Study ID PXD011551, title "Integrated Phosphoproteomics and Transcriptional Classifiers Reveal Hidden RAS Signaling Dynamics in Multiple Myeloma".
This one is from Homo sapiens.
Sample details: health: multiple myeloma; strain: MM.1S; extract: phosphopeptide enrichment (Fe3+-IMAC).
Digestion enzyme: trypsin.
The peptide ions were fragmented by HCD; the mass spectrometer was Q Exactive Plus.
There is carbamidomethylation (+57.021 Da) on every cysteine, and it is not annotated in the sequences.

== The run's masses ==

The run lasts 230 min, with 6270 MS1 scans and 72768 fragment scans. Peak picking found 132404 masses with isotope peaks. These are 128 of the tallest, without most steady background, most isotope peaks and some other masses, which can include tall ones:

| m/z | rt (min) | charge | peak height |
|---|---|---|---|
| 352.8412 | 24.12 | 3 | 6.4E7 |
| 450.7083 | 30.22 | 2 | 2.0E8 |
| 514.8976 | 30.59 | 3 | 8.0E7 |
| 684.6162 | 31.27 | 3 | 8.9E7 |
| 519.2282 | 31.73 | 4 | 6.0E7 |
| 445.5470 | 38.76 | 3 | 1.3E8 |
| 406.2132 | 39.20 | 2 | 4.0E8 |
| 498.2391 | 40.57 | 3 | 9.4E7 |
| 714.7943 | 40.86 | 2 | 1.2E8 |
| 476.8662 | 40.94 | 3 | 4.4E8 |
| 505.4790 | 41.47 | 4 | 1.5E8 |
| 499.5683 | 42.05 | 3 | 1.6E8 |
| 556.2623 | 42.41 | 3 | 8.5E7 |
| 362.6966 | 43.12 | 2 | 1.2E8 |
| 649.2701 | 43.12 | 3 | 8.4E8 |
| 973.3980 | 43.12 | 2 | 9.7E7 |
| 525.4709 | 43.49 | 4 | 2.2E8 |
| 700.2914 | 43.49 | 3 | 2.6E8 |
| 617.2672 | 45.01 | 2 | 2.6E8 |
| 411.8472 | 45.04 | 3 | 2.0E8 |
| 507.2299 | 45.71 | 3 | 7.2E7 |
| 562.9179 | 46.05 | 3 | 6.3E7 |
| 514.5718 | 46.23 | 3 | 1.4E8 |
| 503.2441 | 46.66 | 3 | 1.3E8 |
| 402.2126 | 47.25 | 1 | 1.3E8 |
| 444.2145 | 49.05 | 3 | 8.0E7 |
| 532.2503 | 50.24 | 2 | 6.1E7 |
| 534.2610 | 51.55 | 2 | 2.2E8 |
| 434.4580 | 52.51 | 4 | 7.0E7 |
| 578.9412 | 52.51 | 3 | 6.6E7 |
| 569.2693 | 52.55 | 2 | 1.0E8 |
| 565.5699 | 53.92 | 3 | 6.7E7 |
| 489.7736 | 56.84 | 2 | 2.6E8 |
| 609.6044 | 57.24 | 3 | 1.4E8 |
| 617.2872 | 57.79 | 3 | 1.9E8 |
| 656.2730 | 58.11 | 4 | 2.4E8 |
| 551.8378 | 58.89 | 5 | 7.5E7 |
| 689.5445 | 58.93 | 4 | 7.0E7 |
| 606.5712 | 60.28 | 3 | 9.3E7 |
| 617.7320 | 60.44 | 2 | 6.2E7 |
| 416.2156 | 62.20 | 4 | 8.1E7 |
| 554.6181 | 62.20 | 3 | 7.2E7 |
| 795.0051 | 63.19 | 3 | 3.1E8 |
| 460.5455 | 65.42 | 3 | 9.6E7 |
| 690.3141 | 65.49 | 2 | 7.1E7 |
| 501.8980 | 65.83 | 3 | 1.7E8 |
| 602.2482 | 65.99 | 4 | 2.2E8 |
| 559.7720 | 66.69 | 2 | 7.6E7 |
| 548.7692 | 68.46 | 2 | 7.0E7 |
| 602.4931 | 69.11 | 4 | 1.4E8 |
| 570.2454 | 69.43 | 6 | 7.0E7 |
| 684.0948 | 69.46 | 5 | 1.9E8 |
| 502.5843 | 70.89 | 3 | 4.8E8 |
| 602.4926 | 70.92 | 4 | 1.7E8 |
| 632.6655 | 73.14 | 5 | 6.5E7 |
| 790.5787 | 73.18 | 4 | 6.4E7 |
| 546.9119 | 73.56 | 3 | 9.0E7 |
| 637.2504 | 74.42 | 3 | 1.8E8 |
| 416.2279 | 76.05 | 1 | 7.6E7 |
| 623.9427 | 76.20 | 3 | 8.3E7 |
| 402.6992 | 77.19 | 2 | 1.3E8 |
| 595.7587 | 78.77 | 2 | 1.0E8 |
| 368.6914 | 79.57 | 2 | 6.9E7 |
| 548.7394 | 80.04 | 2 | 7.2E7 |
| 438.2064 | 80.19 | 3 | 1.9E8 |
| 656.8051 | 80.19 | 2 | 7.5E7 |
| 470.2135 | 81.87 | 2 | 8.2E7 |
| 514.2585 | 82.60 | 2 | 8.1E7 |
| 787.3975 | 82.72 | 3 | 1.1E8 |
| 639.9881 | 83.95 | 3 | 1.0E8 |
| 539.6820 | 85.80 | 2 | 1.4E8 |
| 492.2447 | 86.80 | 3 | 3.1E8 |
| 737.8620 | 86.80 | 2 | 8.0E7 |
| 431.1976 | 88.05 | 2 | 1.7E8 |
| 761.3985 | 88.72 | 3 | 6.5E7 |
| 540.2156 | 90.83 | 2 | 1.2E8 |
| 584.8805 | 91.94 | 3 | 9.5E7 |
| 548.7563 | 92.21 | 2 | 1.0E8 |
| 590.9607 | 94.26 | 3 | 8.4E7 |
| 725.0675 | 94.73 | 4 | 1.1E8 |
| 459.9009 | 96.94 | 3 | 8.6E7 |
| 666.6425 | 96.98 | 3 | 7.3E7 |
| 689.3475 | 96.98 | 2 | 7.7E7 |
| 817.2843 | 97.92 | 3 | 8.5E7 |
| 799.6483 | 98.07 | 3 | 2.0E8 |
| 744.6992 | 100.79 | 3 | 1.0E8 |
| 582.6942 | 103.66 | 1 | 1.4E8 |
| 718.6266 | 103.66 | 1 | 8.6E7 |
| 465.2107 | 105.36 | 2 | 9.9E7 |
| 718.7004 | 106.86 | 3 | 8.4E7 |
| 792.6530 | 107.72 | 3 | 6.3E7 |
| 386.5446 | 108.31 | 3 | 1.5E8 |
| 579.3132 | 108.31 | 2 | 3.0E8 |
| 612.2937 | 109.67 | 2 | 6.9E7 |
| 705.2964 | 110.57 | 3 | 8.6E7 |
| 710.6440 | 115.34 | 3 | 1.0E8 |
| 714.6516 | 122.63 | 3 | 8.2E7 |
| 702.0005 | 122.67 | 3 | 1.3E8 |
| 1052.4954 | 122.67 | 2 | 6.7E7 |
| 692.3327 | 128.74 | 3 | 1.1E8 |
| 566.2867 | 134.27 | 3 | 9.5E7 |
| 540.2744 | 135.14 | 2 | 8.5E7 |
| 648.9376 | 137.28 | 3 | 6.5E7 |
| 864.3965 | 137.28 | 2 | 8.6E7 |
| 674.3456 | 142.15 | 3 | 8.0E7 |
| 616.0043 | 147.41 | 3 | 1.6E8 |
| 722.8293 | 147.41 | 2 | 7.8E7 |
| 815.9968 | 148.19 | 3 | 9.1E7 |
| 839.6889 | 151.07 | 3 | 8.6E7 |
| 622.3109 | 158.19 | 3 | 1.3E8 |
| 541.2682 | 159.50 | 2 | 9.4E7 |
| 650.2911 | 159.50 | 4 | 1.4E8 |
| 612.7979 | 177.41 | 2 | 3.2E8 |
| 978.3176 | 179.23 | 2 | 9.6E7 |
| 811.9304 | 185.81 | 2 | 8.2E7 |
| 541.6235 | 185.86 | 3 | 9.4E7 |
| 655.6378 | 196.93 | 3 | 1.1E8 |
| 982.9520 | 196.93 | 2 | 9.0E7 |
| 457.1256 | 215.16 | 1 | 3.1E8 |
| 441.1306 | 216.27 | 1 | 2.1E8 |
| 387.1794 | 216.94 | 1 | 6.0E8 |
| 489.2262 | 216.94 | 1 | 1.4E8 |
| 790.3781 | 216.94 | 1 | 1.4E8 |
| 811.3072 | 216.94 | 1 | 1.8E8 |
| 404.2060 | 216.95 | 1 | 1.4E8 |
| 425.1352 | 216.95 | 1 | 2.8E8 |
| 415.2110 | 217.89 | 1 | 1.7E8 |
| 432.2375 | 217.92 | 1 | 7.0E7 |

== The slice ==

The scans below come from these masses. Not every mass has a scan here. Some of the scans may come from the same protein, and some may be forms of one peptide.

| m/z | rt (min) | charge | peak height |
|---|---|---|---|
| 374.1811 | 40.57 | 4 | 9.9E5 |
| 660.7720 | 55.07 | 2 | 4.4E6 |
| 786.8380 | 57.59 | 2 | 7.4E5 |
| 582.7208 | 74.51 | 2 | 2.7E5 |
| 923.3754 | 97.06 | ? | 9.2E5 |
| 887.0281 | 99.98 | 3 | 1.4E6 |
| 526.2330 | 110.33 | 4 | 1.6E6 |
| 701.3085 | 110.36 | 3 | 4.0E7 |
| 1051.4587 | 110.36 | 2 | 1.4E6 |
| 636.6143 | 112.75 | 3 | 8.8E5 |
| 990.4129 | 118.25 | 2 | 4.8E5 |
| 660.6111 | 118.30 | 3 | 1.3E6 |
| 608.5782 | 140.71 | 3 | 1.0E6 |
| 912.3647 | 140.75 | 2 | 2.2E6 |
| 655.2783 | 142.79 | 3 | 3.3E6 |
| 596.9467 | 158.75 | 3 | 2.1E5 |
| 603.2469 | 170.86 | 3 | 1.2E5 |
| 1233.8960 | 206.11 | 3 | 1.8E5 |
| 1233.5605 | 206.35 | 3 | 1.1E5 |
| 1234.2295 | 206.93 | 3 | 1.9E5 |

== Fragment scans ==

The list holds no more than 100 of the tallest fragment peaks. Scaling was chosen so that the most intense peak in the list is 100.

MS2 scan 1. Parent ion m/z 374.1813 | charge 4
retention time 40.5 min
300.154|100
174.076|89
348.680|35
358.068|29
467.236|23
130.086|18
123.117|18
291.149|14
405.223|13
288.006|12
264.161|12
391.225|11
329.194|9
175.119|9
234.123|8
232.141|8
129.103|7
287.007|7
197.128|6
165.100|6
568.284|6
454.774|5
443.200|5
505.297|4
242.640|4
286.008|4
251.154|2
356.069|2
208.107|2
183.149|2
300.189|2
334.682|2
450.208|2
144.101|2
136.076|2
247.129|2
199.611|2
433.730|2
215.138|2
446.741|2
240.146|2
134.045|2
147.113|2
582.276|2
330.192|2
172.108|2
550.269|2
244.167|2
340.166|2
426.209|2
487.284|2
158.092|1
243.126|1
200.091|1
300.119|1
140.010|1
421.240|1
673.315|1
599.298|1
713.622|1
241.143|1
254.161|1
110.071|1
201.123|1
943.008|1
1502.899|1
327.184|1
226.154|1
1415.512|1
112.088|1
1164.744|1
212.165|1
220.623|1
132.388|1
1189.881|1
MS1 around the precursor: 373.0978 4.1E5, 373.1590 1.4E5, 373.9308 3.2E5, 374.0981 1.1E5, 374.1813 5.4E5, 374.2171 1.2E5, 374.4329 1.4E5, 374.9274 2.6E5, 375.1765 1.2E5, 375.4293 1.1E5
Interpretation: RRGNDPLTSS[+79.9663]PGR with an M+1 precursor (confidence 0.85)
Ions assigned:
112.09  imm R-NH3
158.09  y1-NH3
165.10  y3^2
175.12  y1
197.13  internal-LT-H2O
199.61  y4-H3PO4^2
215.14  internal-LT
232.14  y2
242.64  b4^2
243.13  y5-H3PO4^2
291.15  b5-H2O^2
300.15  b5^2
329.19  y3
340.17  b6-NH3^2
348.68  b6^2
405.22  b7^2
443.20  internal-RGND
446.74  b8-H2O^2
582.28  b5-NH3
599.30  b5

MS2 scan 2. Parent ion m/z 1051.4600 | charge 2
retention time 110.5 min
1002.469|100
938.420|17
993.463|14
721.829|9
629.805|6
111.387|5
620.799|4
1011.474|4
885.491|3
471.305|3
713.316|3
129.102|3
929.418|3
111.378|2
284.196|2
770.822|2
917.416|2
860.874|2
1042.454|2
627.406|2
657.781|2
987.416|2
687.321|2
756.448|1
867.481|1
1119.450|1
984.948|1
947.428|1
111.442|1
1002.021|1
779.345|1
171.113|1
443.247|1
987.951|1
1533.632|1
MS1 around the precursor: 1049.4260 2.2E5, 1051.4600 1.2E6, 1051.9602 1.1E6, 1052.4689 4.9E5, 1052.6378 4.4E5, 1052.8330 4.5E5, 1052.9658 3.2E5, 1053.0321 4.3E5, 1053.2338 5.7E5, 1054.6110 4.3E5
Interpretation: GLLYDS[+79.9663]DEEDEERPARK (confidence 0.99)
Ions assigned:
129.10  y1-H2O
171.11  b2
284.20  b3
471.31  y4
620.80  y10-H2O^2
627.41  y5
629.81  y10^2
687.32  y11^2
721.83  y12-H3PO4^2
756.45  y6
770.82  y12^2
779.35  y13-H3PO4^2
860.87  y14-H3PO4^2
867.48  y7-H2O
885.49  y7
917.42  y15-H3PO4^2
929.42  b16-H3PO4^2
1002.47  precursor-H3PO4^2
1042.45  precursor-H2O^2
1119.45  b10-H3PO4
1533.63  b13-H3PO4

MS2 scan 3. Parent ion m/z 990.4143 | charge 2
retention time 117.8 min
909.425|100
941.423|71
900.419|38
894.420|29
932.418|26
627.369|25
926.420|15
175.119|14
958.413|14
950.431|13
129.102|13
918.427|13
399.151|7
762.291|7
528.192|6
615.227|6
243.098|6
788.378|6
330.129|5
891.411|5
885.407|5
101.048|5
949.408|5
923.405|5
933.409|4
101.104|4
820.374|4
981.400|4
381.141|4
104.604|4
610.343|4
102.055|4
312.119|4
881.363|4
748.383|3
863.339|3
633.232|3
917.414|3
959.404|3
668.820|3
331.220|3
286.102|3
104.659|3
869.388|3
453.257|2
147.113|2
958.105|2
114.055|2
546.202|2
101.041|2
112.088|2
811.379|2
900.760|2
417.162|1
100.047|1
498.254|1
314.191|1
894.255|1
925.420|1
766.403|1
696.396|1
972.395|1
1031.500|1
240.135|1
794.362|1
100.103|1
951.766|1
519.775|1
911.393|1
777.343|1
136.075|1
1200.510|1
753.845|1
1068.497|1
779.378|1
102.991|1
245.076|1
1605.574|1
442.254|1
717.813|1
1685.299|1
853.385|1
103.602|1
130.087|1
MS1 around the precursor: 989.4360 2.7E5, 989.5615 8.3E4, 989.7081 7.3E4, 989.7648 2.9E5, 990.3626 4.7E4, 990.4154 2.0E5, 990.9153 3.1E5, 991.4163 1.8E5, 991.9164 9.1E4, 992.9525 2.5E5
Interpretation: [+42.0106]-AESSESFTM[+15.9949]ASS[+79.9663]PAQRR (confidence 0.99)
Ions assigned:
102.06  imm E
112.09  imm R-NH3
114.06  b1
175.12  y1
243.10  b2
312.12  b3-H2O
314.19  y2-NH3
330.13  b3
331.22  y2
399.15  b4-H2O
417.16  b4
442.25  y3-NH3
453.26  internal-PAQR
528.19  b5-H2O
546.20  b5
610.34  y5-NH3
615.23  b6-H2O
627.37  y5
633.23  b6
668.82  y12-H3PO4^2
696.40  y6-H3PO4
717.81  y12^2
762.29  b7-H2O
777.34  y6-NH3
794.36  y6
820.37  y15-H3PO4^2
863.34  b8-H2O
881.36  b8
941.42  precursor-H3PO4^2
958.41  precursor-CH4SO^2
981.40  precursor-H2O^2
1200.51  y10

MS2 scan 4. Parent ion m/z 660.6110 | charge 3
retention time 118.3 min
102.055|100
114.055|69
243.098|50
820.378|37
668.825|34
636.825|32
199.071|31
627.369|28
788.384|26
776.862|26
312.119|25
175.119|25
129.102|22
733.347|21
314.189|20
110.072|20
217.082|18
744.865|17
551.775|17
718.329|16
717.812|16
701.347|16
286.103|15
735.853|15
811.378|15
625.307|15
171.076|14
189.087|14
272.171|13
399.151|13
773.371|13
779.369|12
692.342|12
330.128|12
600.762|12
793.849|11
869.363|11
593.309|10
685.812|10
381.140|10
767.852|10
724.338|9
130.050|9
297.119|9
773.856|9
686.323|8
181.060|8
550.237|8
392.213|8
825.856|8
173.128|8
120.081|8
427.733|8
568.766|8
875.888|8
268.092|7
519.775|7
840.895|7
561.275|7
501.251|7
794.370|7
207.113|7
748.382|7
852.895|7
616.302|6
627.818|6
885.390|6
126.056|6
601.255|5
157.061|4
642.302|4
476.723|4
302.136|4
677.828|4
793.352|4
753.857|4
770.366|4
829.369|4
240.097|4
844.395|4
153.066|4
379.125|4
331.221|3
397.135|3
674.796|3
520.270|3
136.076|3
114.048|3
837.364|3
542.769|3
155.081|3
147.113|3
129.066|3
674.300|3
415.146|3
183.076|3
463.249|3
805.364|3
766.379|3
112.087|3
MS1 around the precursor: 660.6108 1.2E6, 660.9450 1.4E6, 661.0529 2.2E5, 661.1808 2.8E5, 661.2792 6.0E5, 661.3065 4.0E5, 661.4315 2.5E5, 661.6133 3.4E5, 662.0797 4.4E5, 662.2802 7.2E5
The same neutral mass as scan 3, at another charge. Recurring here: that scan's b1, b2, b3, y1, y2, y5, y6 and y12^2.
Interpretation: [+42.0106]-AESSESFTM[+15.9949]ASS[+79.9663]PAQRR (confidence 0.90); [+42.0106]-AESSESFTM[+15.9949]AS[+79.9663]SPAQRR (confidence 0.10)
These differ only in where the modification sits.
Ions assigned (top candidate):
102.06  imm E
112.09  imm R-NH3
114.06  b1
120.08  imm F
175.12  y1
189.09  internal-ES-CO
199.07  internal-ES-H2O
217.08  internal-ES
243.10  b2
302.14  a3
312.12  b3-H2O
314.19  y5^2
330.13  b3
331.22  y2
392.21  y7-H3PO4^2
399.15  b4-H2O
427.73  y8-H3PO4^2
476.72  y8^2
501.25  y9-H3PO4^2
550.24  y9^2
551.78  y10-H3PO4^2
568.77  y10-CH4SO^2
600.76  y10^2
625.31  y11-H3PO4^2
627.37  y5
642.30  y11-CH4SO^2
668.83  y12-H3PO4^2
674.30  y11^2
674.80  y11^2 13C
685.81  y12-CH4SO^2
717.81  y12^2
733.35  y13-H3PO4^2
776.86  y14-H3PO4^2
793.85  y14-CH4SO^2
794.37  y6
820.38  y15-H3PO4^2
825.86  y14^2
837.36  y15-CH4SO^2
869.36  y15^2

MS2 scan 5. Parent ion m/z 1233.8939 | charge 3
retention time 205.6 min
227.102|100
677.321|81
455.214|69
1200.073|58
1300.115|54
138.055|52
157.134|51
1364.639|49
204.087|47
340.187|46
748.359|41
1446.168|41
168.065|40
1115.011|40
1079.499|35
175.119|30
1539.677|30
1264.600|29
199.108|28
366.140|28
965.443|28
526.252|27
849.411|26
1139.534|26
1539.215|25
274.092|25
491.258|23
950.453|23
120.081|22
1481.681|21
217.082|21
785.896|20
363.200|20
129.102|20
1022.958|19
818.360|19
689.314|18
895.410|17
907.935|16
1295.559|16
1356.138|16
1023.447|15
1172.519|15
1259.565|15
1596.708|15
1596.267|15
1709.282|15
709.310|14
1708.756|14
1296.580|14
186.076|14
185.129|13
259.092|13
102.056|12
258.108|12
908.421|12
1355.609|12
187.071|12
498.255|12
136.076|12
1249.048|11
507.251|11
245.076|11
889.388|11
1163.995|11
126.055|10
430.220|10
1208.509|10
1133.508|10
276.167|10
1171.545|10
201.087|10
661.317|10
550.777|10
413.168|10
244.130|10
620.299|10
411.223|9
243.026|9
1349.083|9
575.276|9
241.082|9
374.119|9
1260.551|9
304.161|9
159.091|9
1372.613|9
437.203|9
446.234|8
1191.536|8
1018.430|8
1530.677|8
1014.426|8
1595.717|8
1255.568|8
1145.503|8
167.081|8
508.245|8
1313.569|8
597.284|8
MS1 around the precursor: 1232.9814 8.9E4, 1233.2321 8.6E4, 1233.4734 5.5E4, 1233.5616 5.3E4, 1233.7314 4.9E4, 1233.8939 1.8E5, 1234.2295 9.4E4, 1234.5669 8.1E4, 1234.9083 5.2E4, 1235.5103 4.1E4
Interpretation: AIPELDAYEAEGLALDDEDVEELTAS[+79.9663]QREAAER with an M+1 precursor (confidence 0.60); AIPELDAYEAEGLALDDEDVEELT[+79.9663]ASQREAAER with an M+1 precursor (confidence 0.40)
These differ only in where the modification sits.
Ions assigned (top candidate):
102.06  imm E
136.08  imm Y
157.13  a2
175.12  y1
185.13  b2
258.11  internal-AEG
304.16  y2
340.19  internal-IPE
411.22  b4
430.22  y7^2
446.23  y4
455.21  internal-PELD
526.25  internal-PELDA
550.78  y10-H3PO4^2
575.28  y5
689.31  internal-PELDAY
785.90  y14-H3PO4^2
907.94  y16-H3PO4^2
965.44  y17-H3PO4^2
1014.43  y17^2
1022.96  y18-H3PO4^2
1079.50  y19-H3PO4^2
1115.01  y20-H3PO4^2
1164.00  y20^2
1171.55  y21-H3PO4^2
1200.07  y22-H3PO4^2
1249.05  y22^2
1259.57  b12
1264.60  y23-H3PO4^2
1300.12  y24-H3PO4^2
1313.57  y23^2
1349.08  y24^2
1364.64  y25-H3PO4^2
1446.17  y26-H3PO4^2
1481.68  y27-H3PO4^2
1530.68  y27^2
1539.22  y28-H3PO4^2
1595.72  y29-H3PO4^2
1708.76  y31-H3PO4^2

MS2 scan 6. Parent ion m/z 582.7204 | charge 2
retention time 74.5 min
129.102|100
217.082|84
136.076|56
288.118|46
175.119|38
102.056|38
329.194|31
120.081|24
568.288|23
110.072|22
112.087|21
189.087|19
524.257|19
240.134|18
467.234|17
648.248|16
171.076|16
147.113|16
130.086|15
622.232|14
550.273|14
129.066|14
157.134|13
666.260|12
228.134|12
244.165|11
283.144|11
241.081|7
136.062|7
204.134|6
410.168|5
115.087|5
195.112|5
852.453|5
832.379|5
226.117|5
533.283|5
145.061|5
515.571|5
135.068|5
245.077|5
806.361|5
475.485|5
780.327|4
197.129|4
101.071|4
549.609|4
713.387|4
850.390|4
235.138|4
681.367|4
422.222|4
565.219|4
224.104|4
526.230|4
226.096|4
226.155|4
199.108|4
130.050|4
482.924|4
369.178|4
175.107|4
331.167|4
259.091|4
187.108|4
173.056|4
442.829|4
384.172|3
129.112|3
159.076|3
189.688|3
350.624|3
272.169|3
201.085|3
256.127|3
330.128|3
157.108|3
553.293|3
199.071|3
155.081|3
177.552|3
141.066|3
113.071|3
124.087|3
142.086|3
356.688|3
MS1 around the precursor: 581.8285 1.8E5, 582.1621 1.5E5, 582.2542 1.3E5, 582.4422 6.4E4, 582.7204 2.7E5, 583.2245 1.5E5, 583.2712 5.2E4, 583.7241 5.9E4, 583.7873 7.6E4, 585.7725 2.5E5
Interpretation: TDALTS[+79.9663]S[+79.9663]PGR (confidence 0.40); TDALT[+79.9663]SS[+79.9663]PGR (confidence 0.35); TDALT[+79.9663]S[+79.9663]SPGR (confidence 0.20)
These differ only in where the modification sits.
Ions assigned (top candidate):
112.09  imm R-NH3
129.11  imm R
157.11  y1-H2O
175.12  y1
189.09  a2
199.07  b2-H2O
217.08  b2
288.12  b3
329.19  y3
565.22  y5-H3PO4
666.26  y6-H3PO4
850.39  y8-H3PO4

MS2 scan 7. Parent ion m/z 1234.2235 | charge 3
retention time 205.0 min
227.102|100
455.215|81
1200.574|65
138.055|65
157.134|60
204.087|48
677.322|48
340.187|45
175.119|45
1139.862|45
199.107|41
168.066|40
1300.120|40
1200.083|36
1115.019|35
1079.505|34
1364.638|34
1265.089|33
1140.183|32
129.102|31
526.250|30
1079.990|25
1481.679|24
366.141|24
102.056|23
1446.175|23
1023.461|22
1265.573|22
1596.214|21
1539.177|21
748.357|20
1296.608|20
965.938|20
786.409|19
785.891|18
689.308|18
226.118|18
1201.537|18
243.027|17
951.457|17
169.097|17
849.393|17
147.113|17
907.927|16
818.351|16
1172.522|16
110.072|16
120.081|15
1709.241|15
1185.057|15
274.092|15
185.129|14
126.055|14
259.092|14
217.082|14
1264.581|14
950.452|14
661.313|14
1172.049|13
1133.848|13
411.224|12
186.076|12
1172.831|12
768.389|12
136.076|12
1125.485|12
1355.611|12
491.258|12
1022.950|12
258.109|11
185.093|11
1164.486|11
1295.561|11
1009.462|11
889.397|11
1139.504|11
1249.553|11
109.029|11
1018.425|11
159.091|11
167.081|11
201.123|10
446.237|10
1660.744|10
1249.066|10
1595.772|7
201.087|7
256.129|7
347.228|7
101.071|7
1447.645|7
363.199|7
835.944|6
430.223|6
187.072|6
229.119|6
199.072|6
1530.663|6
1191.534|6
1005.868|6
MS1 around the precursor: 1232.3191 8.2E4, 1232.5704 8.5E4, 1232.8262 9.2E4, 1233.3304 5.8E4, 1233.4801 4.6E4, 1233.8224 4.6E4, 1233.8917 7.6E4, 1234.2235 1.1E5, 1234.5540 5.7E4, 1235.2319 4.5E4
Interpretation: AIPELDAYEAEGLALDDEDVEELTAS[+79.9663]QREAAER with an M+2 precursor (confidence 0.70); AIPELDAYEAEGLALDDEDVEELT[+79.9663]ASQREAAER with an M+2 precursor (confidence 0.30)
These differ only in where the modification sits.
Ions assigned (top candidate):
101.07  imm Q
102.06  imm E
136.08  imm Y
157.13  a2
175.12  y1
185.13  b2
258.11  internal-AEG
340.19  internal-IPE
411.22  b4
430.22  y7^2
446.24  y4
455.22  internal-PELD
526.25  internal-PELDA
785.89  y14-H3PO4^2
907.93  y16-H3PO4^2
1022.95  y18-H3PO4^2
1079.51  y19-H3PO4^2
1115.02  y20-H3PO4^2
1200.08  y22-H3PO4^2
1249.07  y22^2
1264.58  y23-H3PO4^2
1265.09  y23-H3PO4^2 13C
1300.12  y24-H3PO4^2
1364.64  y25-H3PO4^2
1446.18  y26-H3PO4^2
1481.68  y27-H3PO4^2
1530.66  y27^2
1709.24  y30^2

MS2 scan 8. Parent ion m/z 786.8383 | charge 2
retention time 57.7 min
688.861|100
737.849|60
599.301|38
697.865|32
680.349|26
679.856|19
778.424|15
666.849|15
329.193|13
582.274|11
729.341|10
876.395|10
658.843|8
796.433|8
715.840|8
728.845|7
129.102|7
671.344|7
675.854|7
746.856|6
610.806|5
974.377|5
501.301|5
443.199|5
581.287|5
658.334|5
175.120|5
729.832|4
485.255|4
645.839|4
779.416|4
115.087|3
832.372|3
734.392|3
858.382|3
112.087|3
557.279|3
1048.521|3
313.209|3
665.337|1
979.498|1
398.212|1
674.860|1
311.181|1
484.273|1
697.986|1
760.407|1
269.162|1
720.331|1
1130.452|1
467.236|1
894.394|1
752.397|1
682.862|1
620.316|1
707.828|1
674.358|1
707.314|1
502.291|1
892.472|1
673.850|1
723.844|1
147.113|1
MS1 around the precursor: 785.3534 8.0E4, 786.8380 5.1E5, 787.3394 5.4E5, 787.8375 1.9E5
Interpretation: RRGNDPLT[+79.9663]SS[+79.9663]PGR (confidence 0.60); RRGNDPLTS[+79.9663]S[+79.9663]PGR (confidence 0.35)
These differ only in where the modification sits.
Ions assigned (top candidate):
112.09  imm R-NH3
175.12  y1
311.18  y3-H2O
313.21  b2
329.19  y3
398.21  y4-H3PO4
443.20  internal-RGND
484.27  b4
581.29  b5-H2O
582.27  b5-NH3
599.30  b5
737.85  precursor-H3PO4^2
876.40  y8-H3PO4
892.47  b8-H3PO4
974.38  y8
979.50  b9-H3PO4

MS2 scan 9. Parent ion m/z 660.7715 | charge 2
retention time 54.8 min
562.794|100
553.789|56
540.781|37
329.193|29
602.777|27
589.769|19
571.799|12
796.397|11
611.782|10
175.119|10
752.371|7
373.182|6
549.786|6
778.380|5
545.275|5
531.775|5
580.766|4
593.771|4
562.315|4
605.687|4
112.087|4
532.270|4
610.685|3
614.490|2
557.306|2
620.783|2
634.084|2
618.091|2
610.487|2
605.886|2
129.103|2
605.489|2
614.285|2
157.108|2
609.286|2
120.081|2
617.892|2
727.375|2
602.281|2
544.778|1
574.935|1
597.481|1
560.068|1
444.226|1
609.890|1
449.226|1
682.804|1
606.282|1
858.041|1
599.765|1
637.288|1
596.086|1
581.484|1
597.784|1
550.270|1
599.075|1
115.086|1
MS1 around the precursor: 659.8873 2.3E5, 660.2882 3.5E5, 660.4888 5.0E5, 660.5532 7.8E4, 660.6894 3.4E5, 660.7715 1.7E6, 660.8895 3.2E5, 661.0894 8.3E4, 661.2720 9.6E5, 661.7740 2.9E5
Interpretation: RTDALTS[+79.9663]S[+79.9663]PGR (confidence 0.60); RTDALT[+79.9663]SS[+79.9663]PGR (confidence 0.30)
These differ only in where the modification sits.
Ions assigned (top candidate):
112.09  imm R-NH3
157.11  y1-H2O
175.12  y1
329.19  y3
373.18  b3
444.23  b4
557.31  b5
611.78  precursor-H3PO4^2
727.38  b7-H3PO4

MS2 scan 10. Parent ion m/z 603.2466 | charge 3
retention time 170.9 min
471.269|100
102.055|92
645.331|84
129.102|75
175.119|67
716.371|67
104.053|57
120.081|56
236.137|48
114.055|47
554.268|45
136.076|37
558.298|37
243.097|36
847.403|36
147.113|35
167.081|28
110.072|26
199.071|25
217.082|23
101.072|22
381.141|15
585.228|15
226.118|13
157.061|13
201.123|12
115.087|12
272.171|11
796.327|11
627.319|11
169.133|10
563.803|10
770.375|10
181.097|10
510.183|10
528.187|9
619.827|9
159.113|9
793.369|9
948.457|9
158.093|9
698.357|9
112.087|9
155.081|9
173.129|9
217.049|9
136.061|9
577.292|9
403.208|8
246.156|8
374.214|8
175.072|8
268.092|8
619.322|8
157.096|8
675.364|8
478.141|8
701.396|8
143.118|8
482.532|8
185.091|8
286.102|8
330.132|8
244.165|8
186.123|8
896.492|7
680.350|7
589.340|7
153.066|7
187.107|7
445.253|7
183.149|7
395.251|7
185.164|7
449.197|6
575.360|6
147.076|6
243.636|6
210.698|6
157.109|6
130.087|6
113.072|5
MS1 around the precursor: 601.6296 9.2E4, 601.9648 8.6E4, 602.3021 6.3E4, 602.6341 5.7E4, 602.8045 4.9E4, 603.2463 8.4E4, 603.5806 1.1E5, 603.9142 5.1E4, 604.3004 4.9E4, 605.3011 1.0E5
Against scan 4, this peptide measures about 172.09 Da lighter. Shared peaks include scan 4's b1, b2, b3 and y1.
Interpretation: [+42.0106]-AESS[+79.9663]ESFTMASSPAQR (confidence 0.50); [+42.0106]-AESSES[+79.9663]FTMASSPAQR (confidence 0.40); [+42.0106]-AES[+79.9663]SESFTMASSPAQR (confidence 0.05)
These differ only in where the modification sits.
Ions assigned (top candidate):
101.07  imm Q
102.06  imm E
104.05  imm M
112.09  imm R-NH3
114.06  b1
120.08  imm F
147.08  internal-SS-CO
157.06  internal-SS-H2O
157.10  internal-SP-CO
157.11  y1-H2O
158.09  y1-NH3
167.08  internal-SP-H2O
175.07  internal-SS
175.12  y1
185.09  internal-SP
199.07  internal-ES-H2O
217.08  internal-ES
236.14  y4^2
243.10  b2
330.13  b3
374.21  y3
471.27  y4
528.19  b5-H3PO4
558.30  y5
627.32  y6-H2O
645.33  y6
698.36  y7-H2O
716.37  y7
847.40  y8
948.46  y9

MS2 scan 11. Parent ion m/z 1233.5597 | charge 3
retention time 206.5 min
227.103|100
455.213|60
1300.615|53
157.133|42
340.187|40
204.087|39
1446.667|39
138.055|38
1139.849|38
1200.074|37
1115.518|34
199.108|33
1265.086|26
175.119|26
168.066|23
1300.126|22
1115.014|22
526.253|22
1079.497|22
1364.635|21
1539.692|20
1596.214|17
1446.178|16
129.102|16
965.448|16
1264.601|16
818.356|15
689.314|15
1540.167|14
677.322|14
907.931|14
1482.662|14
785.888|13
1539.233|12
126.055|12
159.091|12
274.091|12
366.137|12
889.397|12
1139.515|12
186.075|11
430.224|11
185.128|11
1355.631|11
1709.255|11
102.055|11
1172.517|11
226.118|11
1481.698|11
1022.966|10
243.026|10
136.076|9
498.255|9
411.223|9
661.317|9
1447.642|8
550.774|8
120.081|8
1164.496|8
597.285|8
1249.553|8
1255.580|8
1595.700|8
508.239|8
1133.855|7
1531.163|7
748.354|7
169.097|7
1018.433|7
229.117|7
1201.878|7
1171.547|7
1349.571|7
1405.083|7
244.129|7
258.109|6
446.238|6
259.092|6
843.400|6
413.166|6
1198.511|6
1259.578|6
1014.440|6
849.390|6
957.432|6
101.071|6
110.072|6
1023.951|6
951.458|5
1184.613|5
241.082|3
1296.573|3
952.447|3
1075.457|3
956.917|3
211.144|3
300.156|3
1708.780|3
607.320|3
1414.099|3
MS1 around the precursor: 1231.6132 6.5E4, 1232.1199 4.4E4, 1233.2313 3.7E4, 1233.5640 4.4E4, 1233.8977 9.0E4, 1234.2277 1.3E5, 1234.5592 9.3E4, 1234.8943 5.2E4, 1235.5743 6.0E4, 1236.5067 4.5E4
Interpretation: AIPELDAYEAEGLALDDEDVEELTAS[+79.9663]QREAAER (confidence 0.50); AIPELDAYEAEGLALDDEDVEELT[+79.9663]ASQREAAER (confidence 0.45)
These differ only in where the modification sits.
Ions assigned (top candidate):
101.07  imm Q
102.06  imm E
136.08  imm Y
157.13  a2
175.12  y1
185.13  b2
258.11  internal-AEG
300.16  internal-LDA
340.19  internal-IPE
411.22  b4
430.22  y7^2
446.24  y4
455.21  internal-PELD
526.25  internal-PELDA
550.77  y10-H3PO4^2
607.32  y11-H3PO4^2
689.31  internal-PELDAY
785.89  y14-H3PO4^2
843.40  y15-H3PO4^2
907.93  y16-H3PO4^2
956.92  y16^2
965.45  y17-H3PO4^2
1014.44  y17^2
1022.97  y18-H3PO4^2
1079.50  y19-H3PO4^2
1115.01  y20-H3PO4^2
1115.52  y20-H3PO4^2 13C
1171.55  y21-H3PO4^2
1198.51  y10
1200.07  y22-H3PO4^2
1259.58  b12
1264.60  y23-H3PO4^2
1300.13  y24-H3PO4^2
1364.64  y25-H3PO4^2
1446.18  y26-H3PO4^2
1446.67  y26-H3PO4^2 13C
1481.70  y27-H3PO4^2
1708.78  y31-H3PO4^2
1709.26  y30^2

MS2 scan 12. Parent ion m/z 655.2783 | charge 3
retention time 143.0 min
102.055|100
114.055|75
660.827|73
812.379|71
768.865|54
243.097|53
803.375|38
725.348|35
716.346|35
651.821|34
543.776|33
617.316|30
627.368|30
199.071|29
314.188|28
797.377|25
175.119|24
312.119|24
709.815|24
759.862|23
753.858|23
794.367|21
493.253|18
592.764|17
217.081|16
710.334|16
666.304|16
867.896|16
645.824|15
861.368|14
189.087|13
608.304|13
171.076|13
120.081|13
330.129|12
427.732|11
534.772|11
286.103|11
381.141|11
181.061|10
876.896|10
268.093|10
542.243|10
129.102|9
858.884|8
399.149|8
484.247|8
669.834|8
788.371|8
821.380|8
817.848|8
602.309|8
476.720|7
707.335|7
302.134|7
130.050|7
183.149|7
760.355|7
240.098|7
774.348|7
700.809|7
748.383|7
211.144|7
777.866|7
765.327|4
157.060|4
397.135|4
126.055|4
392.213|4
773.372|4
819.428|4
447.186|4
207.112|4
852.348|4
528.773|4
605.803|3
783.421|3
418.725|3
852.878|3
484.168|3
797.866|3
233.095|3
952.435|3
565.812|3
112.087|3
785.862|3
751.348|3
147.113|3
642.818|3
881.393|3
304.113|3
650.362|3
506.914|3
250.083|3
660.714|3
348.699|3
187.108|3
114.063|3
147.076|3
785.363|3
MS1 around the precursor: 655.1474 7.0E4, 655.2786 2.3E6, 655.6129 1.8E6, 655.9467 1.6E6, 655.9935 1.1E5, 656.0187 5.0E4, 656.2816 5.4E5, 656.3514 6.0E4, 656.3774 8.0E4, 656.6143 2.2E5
Against scan 4, this peptide measures about 16.00 Da lighter. The peaks in common include scan 4's b1, b2, b3, y1, y5, y5^2, y6 and y8^2. Shifted by that mass, divided by the ion's charge: that scan's y9^2 to 542.24, y10^2 to 592.76, y11^2 to 666.30, y12^2 to 709.82, y14^2 to 817.85.
Interpretation: [+42.0106]-AESSESFTMASS[+79.9663]PAQRR (confidence 0.95)
Ions assigned:
102.06  imm E
112.09  imm R-NH3
114.06  b1
120.08  imm F
175.12  y1
189.09  internal-ES-CO
199.07  internal-ES-H2O
217.08  internal-ES
233.10  internal-TM
243.10  b2
286.10  internal-ESS-H2O
302.13  a3
304.11  internal-ESS
312.12  b3-H2O
314.19  y5^2
330.13  b3
348.70  y6-H3PO4^2
392.21  y7-H3PO4^2
399.15  b4-H2O
427.73  y8-H3PO4^2
476.72  y8^2
493.25  y9-H3PO4^2
542.24  y9^2
543.78  y10-H3PO4^2
592.76  y10^2
617.32  y11-H3PO4^2
627.37  y5
660.83  y12-H3PO4^2
666.30  y11^2
700.81  y12-H2O^2
709.82  y12^2
725.35  y13-H3PO4^2
765.33  y13-H2O^2
768.87  y14-H3PO4^2
783.42  y7-H3PO4
794.37  y6
812.38  y15-H3PO4^2
817.85  y14^2
861.37  y15^2
876.90  y16-H3PO4^2
881.39  y7
952.44  y8

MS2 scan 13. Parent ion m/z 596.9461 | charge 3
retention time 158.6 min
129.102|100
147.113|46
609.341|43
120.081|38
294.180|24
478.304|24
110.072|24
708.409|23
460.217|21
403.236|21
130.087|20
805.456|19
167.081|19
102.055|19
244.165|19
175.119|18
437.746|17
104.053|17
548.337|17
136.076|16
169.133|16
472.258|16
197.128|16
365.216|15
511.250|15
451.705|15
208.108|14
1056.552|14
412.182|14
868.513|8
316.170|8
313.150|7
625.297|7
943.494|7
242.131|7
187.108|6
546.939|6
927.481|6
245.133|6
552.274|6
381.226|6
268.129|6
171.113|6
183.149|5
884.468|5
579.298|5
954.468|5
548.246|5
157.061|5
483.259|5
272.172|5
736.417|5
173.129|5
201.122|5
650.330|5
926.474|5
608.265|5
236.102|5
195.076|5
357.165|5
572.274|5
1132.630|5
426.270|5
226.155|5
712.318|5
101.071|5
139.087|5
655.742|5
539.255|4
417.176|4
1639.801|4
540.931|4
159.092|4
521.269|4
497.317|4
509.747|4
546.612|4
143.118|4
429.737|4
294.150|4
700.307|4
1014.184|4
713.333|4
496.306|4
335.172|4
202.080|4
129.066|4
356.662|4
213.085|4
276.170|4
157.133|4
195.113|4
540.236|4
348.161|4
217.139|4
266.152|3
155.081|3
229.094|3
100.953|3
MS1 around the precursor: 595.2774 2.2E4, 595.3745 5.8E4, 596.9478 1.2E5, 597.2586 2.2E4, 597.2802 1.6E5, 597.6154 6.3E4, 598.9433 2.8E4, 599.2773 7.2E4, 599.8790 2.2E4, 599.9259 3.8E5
Interpretation: EGKDVNSSS[+79.9663]PVMLAFK (confidence 0.80); EGKDVNS[+79.9663]SSPVMLAFK (confidence 0.15); EGKDVNSS[+79.9663]SPVMLAFK (confidence 0.05)
These differ only in where the modification sits.
Ions assigned (top candidate):
102.06  a1
104.05  imm M
120.08  imm F
129.10  y1-H2O
130.09  y1-NH3
147.11  y1
276.17  y2-H2O
294.18  y2
313.15  b6-H2O^2
316.17  internal-MLA
356.66  b7-H2O^2
365.22  y3
403.24  y7^2
412.18  b4-H2O
437.75  y8-H3PO4^2
478.30  y4
511.25  b5-H2O
609.34  y5
625.30  b6-H2O
708.41  y6
712.32  b7-H2O
805.46  y7

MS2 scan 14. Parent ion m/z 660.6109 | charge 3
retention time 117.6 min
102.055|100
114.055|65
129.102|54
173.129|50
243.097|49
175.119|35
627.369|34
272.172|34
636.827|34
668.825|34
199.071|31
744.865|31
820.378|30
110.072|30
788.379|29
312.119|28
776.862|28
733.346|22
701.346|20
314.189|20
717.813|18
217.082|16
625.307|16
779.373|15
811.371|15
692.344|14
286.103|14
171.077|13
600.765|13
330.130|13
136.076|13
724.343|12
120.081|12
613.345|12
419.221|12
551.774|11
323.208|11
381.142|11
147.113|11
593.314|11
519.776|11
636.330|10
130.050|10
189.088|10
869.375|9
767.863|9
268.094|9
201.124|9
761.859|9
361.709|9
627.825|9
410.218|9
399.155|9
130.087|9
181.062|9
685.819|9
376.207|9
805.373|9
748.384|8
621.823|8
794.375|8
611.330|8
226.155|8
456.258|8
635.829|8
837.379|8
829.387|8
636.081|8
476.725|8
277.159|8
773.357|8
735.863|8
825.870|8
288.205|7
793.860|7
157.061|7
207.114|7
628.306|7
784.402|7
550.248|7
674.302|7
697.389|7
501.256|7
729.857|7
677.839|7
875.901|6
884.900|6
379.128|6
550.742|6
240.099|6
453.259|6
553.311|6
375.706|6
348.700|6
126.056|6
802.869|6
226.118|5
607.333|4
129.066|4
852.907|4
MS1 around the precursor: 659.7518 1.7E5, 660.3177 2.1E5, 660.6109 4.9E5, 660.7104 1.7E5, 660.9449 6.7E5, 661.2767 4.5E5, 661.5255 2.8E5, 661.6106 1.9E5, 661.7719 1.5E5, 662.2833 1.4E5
The same precursor as scan 4. Shared peaks include that scan's y5^2, y6, y8^2, y9^2, y10^2, y11^2, y12^2 and y15^2.
Interpretation: [+42.0106]-AESSESFTM[+15.9949]ASS[+79.9663]PAQRR (confidence 0.95)
Ions assigned:
102.06  imm E
114.06  b1
120.08  imm F
175.12  y1
243.10  b2
312.12  b3-H2O
314.19  y5^2
330.13  b3
348.70  y6-H3PO4^2
399.16  b4-H2O
453.26  internal-PAQR
476.73  y8^2
501.26  y9-H3PO4^2
550.25  y9^2
551.77  y10-H3PO4^2
600.77  y10^2
625.31  y11-H3PO4^2
627.37  y5
668.83  y12-H3PO4^2
674.30  y11^2
685.82  y12-CH4SO^2
717.81  y12^2
733.35  y13-H3PO4^2
776.86  y14-H3PO4^2
794.38  y6
820.38  y15-H3PO4^2
869.38  y15^2
884.90  y16-H3PO4^2

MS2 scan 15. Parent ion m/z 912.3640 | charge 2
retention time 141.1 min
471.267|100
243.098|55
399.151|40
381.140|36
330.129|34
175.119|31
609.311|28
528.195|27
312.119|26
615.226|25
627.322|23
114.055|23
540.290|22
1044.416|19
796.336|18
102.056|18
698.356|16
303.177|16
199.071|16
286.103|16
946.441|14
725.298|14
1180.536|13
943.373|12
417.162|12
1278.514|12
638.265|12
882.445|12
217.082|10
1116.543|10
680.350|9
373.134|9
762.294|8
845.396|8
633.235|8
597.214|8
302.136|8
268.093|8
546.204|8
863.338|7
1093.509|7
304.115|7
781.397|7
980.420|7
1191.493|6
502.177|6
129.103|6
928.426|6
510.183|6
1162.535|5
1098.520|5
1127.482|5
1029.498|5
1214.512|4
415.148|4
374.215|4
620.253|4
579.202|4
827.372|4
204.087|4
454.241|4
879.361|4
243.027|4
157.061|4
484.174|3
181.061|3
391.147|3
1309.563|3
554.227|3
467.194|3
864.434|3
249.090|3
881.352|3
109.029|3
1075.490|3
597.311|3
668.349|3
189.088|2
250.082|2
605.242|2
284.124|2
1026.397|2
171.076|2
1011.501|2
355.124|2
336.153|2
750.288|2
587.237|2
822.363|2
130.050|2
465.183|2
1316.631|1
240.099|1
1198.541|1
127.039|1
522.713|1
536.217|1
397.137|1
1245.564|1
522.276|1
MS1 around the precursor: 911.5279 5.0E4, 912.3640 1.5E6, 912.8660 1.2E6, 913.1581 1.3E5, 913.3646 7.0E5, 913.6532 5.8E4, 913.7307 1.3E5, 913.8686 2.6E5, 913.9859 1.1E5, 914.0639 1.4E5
Compared with scan 14, this peptide measures about 156.10 Da lighter. Recurring here: that scan's b1, b2, b3 and y1. Moved by the same mass, divided by the ion's charge: that scan's y5 to 471.27 (y4 here), y6 to 638.27 (y5 here), y10^2 to 522.71 (y9^2 here).
Interpretation: [+42.0106]-AESSESFTM[+15.9949]ASS[+79.9663]PAQR (confidence 0.99)
Ions assigned:
102.06  imm E
114.06  b1
175.12  y1
189.09  internal-ES-CO
199.07  internal-ES-H2O
217.08  internal-ES
243.10  b2
249.09  internal-TM[+15.9949]
286.10  internal-ESS-H2O
302.14  a3
303.18  y2
304.12  internal-ESS
312.12  b3-H2O
330.13  b3
336.15  internal-SFT
374.22  y3
391.15  internal-SSES
399.15  b4-H2O
417.16  b4
454.24  y4-NH3
467.19  internal-FTM[+15.9949]A
471.27  y4
522.71  y9^2
528.20  b5-H2O
540.29  y5-H3PO4
546.20  b5
587.24  y10-H2O^2
605.24  a6
615.23  b6-H2O
620.25  y5-H2O
627.32  y6-H3PO4
633.24  b6
638.27  y5
698.36  y7-H3PO4
725.30  y6
762.29  b7-H2O
796.34  y7
845.40  y8-H3PO4
863.34  b8-H2O
881.35  b8
943.37  y8
946.44  y9-H3PO4
980.42  y9-CH4SO
1044.42  y9
1093.51  y10-H3PO4
1127.48  y10-CH4SO
1180.54  y11-H3PO4
1191.49  y10
1214.51  y11-CH4SO
1278.51  y11

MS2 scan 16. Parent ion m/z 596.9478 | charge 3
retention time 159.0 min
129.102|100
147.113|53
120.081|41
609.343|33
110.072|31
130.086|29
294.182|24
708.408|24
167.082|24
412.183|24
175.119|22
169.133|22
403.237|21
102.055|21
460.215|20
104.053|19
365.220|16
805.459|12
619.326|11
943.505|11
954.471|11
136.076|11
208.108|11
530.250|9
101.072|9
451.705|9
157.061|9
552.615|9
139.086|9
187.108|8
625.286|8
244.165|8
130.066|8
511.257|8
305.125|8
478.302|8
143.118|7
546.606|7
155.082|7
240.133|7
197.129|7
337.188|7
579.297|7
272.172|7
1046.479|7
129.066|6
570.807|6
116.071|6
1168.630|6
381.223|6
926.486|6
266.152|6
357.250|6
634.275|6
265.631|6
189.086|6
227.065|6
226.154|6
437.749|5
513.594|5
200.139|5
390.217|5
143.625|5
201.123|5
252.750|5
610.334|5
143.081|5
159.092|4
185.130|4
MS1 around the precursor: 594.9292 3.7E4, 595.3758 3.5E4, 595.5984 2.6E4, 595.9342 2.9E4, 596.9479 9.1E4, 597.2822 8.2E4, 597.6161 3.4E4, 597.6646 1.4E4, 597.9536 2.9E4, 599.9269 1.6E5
Interpretation: EGKDVNSSS[+79.9663]PVMLAFK (confidence 0.85); EGKDVNSS[+79.9663]SPVMLAFK (confidence 0.10)
These differ only in where the modification sits.
Ions assigned (top candidate):
102.06  a1
104.05  imm M
120.08  imm F
129.10  y1-H2O
130.09  y1-NH3
147.11  y1
294.18  y2
365.22  y3
403.24  y7^2
412.18  b4-H2O
437.75  y8-H3PO4^2
478.30  y4
511.26  b5-H2O
530.25  y9^2
609.34  y5
708.41  y6
805.46  y7

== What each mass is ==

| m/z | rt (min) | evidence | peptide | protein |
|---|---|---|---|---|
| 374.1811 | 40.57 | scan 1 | RRGNDPLTSS[+79.9663]PGR with an M+1 precursor | MCM2 |
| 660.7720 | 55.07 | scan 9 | RTDALTS[+79.9663]S[+79.9663]PGR (site uncertain) | MCM2 |
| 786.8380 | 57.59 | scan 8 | RRGNDPLT[+79.9663]SS[+79.9663]PGR (site uncertain) | MCM2 |
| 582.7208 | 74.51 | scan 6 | TDALTS[+79.9663]S[+79.9663]PGR (site uncertain) | MCM2 |
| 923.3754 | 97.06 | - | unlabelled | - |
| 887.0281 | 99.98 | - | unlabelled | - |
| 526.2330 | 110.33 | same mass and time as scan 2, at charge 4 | GLLYDS[+79.9663]DEEDEERPARK | MCM2 |
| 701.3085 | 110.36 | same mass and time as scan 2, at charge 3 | GLLYDS[+79.9663]DEEDEERPARK | MCM2 |
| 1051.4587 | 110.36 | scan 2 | GLLYDS[+79.9663]DEEDEERPARK | MCM2 |
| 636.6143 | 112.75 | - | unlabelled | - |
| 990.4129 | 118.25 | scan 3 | [+42.0106]-AESSESFTM[+15.9949]ASS[+79.9663]PAQRR | MCM2 |
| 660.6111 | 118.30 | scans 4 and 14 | [+42.0106]-AESSESFTM[+15.9949]ASS[+79.9663]PAQRR | MCM2 |
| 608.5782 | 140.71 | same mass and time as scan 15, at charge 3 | [+42.0106]-AESSESFTM[+15.9949]ASS[+79.9663]PAQR | MCM2 |
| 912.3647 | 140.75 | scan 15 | [+42.0106]-AESSESFTM[+15.9949]ASS[+79.9663]PAQR | MCM2 |
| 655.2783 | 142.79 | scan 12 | [+42.0106]-AESSESFTMASS[+79.9663]PAQRR | MCM2 |
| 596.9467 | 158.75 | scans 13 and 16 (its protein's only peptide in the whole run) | EGKDVNSSS[+79.9663]PVMLAFK (site uncertain) | TSNAX (rests on one peptide) |
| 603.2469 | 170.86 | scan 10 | [+42.0106]-AESS[+79.9663]ESFTMASSPAQR (site uncertain) | MCM2 |
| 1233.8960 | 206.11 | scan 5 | AIPELDAYEAEGLALDDEDVEELTAS[+79.9663]QREAAER with an M+1 precursor (site uncertain) | MCM2 |
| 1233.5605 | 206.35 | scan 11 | AIPELDAYEAEGLALDDEDVEELTAS[+79.9663]QREAAER (site uncertain) | MCM2 |
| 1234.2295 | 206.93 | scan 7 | AIPELDAYEAEGLALDDEDVEELTAS[+79.9663]QREAAER with an M+2 precursor (site uncertain) | MCM2 |

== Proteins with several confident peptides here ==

- Scans 1, 2, 3, 4, 5, 6, 7, 8, 9, 10, 11, 12, 14 and 15: 7 peptides of DNA replication licensing factor MCM2 (MCM2, P49736). These scans cover residues 2-30, 34-44, 83-115 and 134-150 of its 904 residues.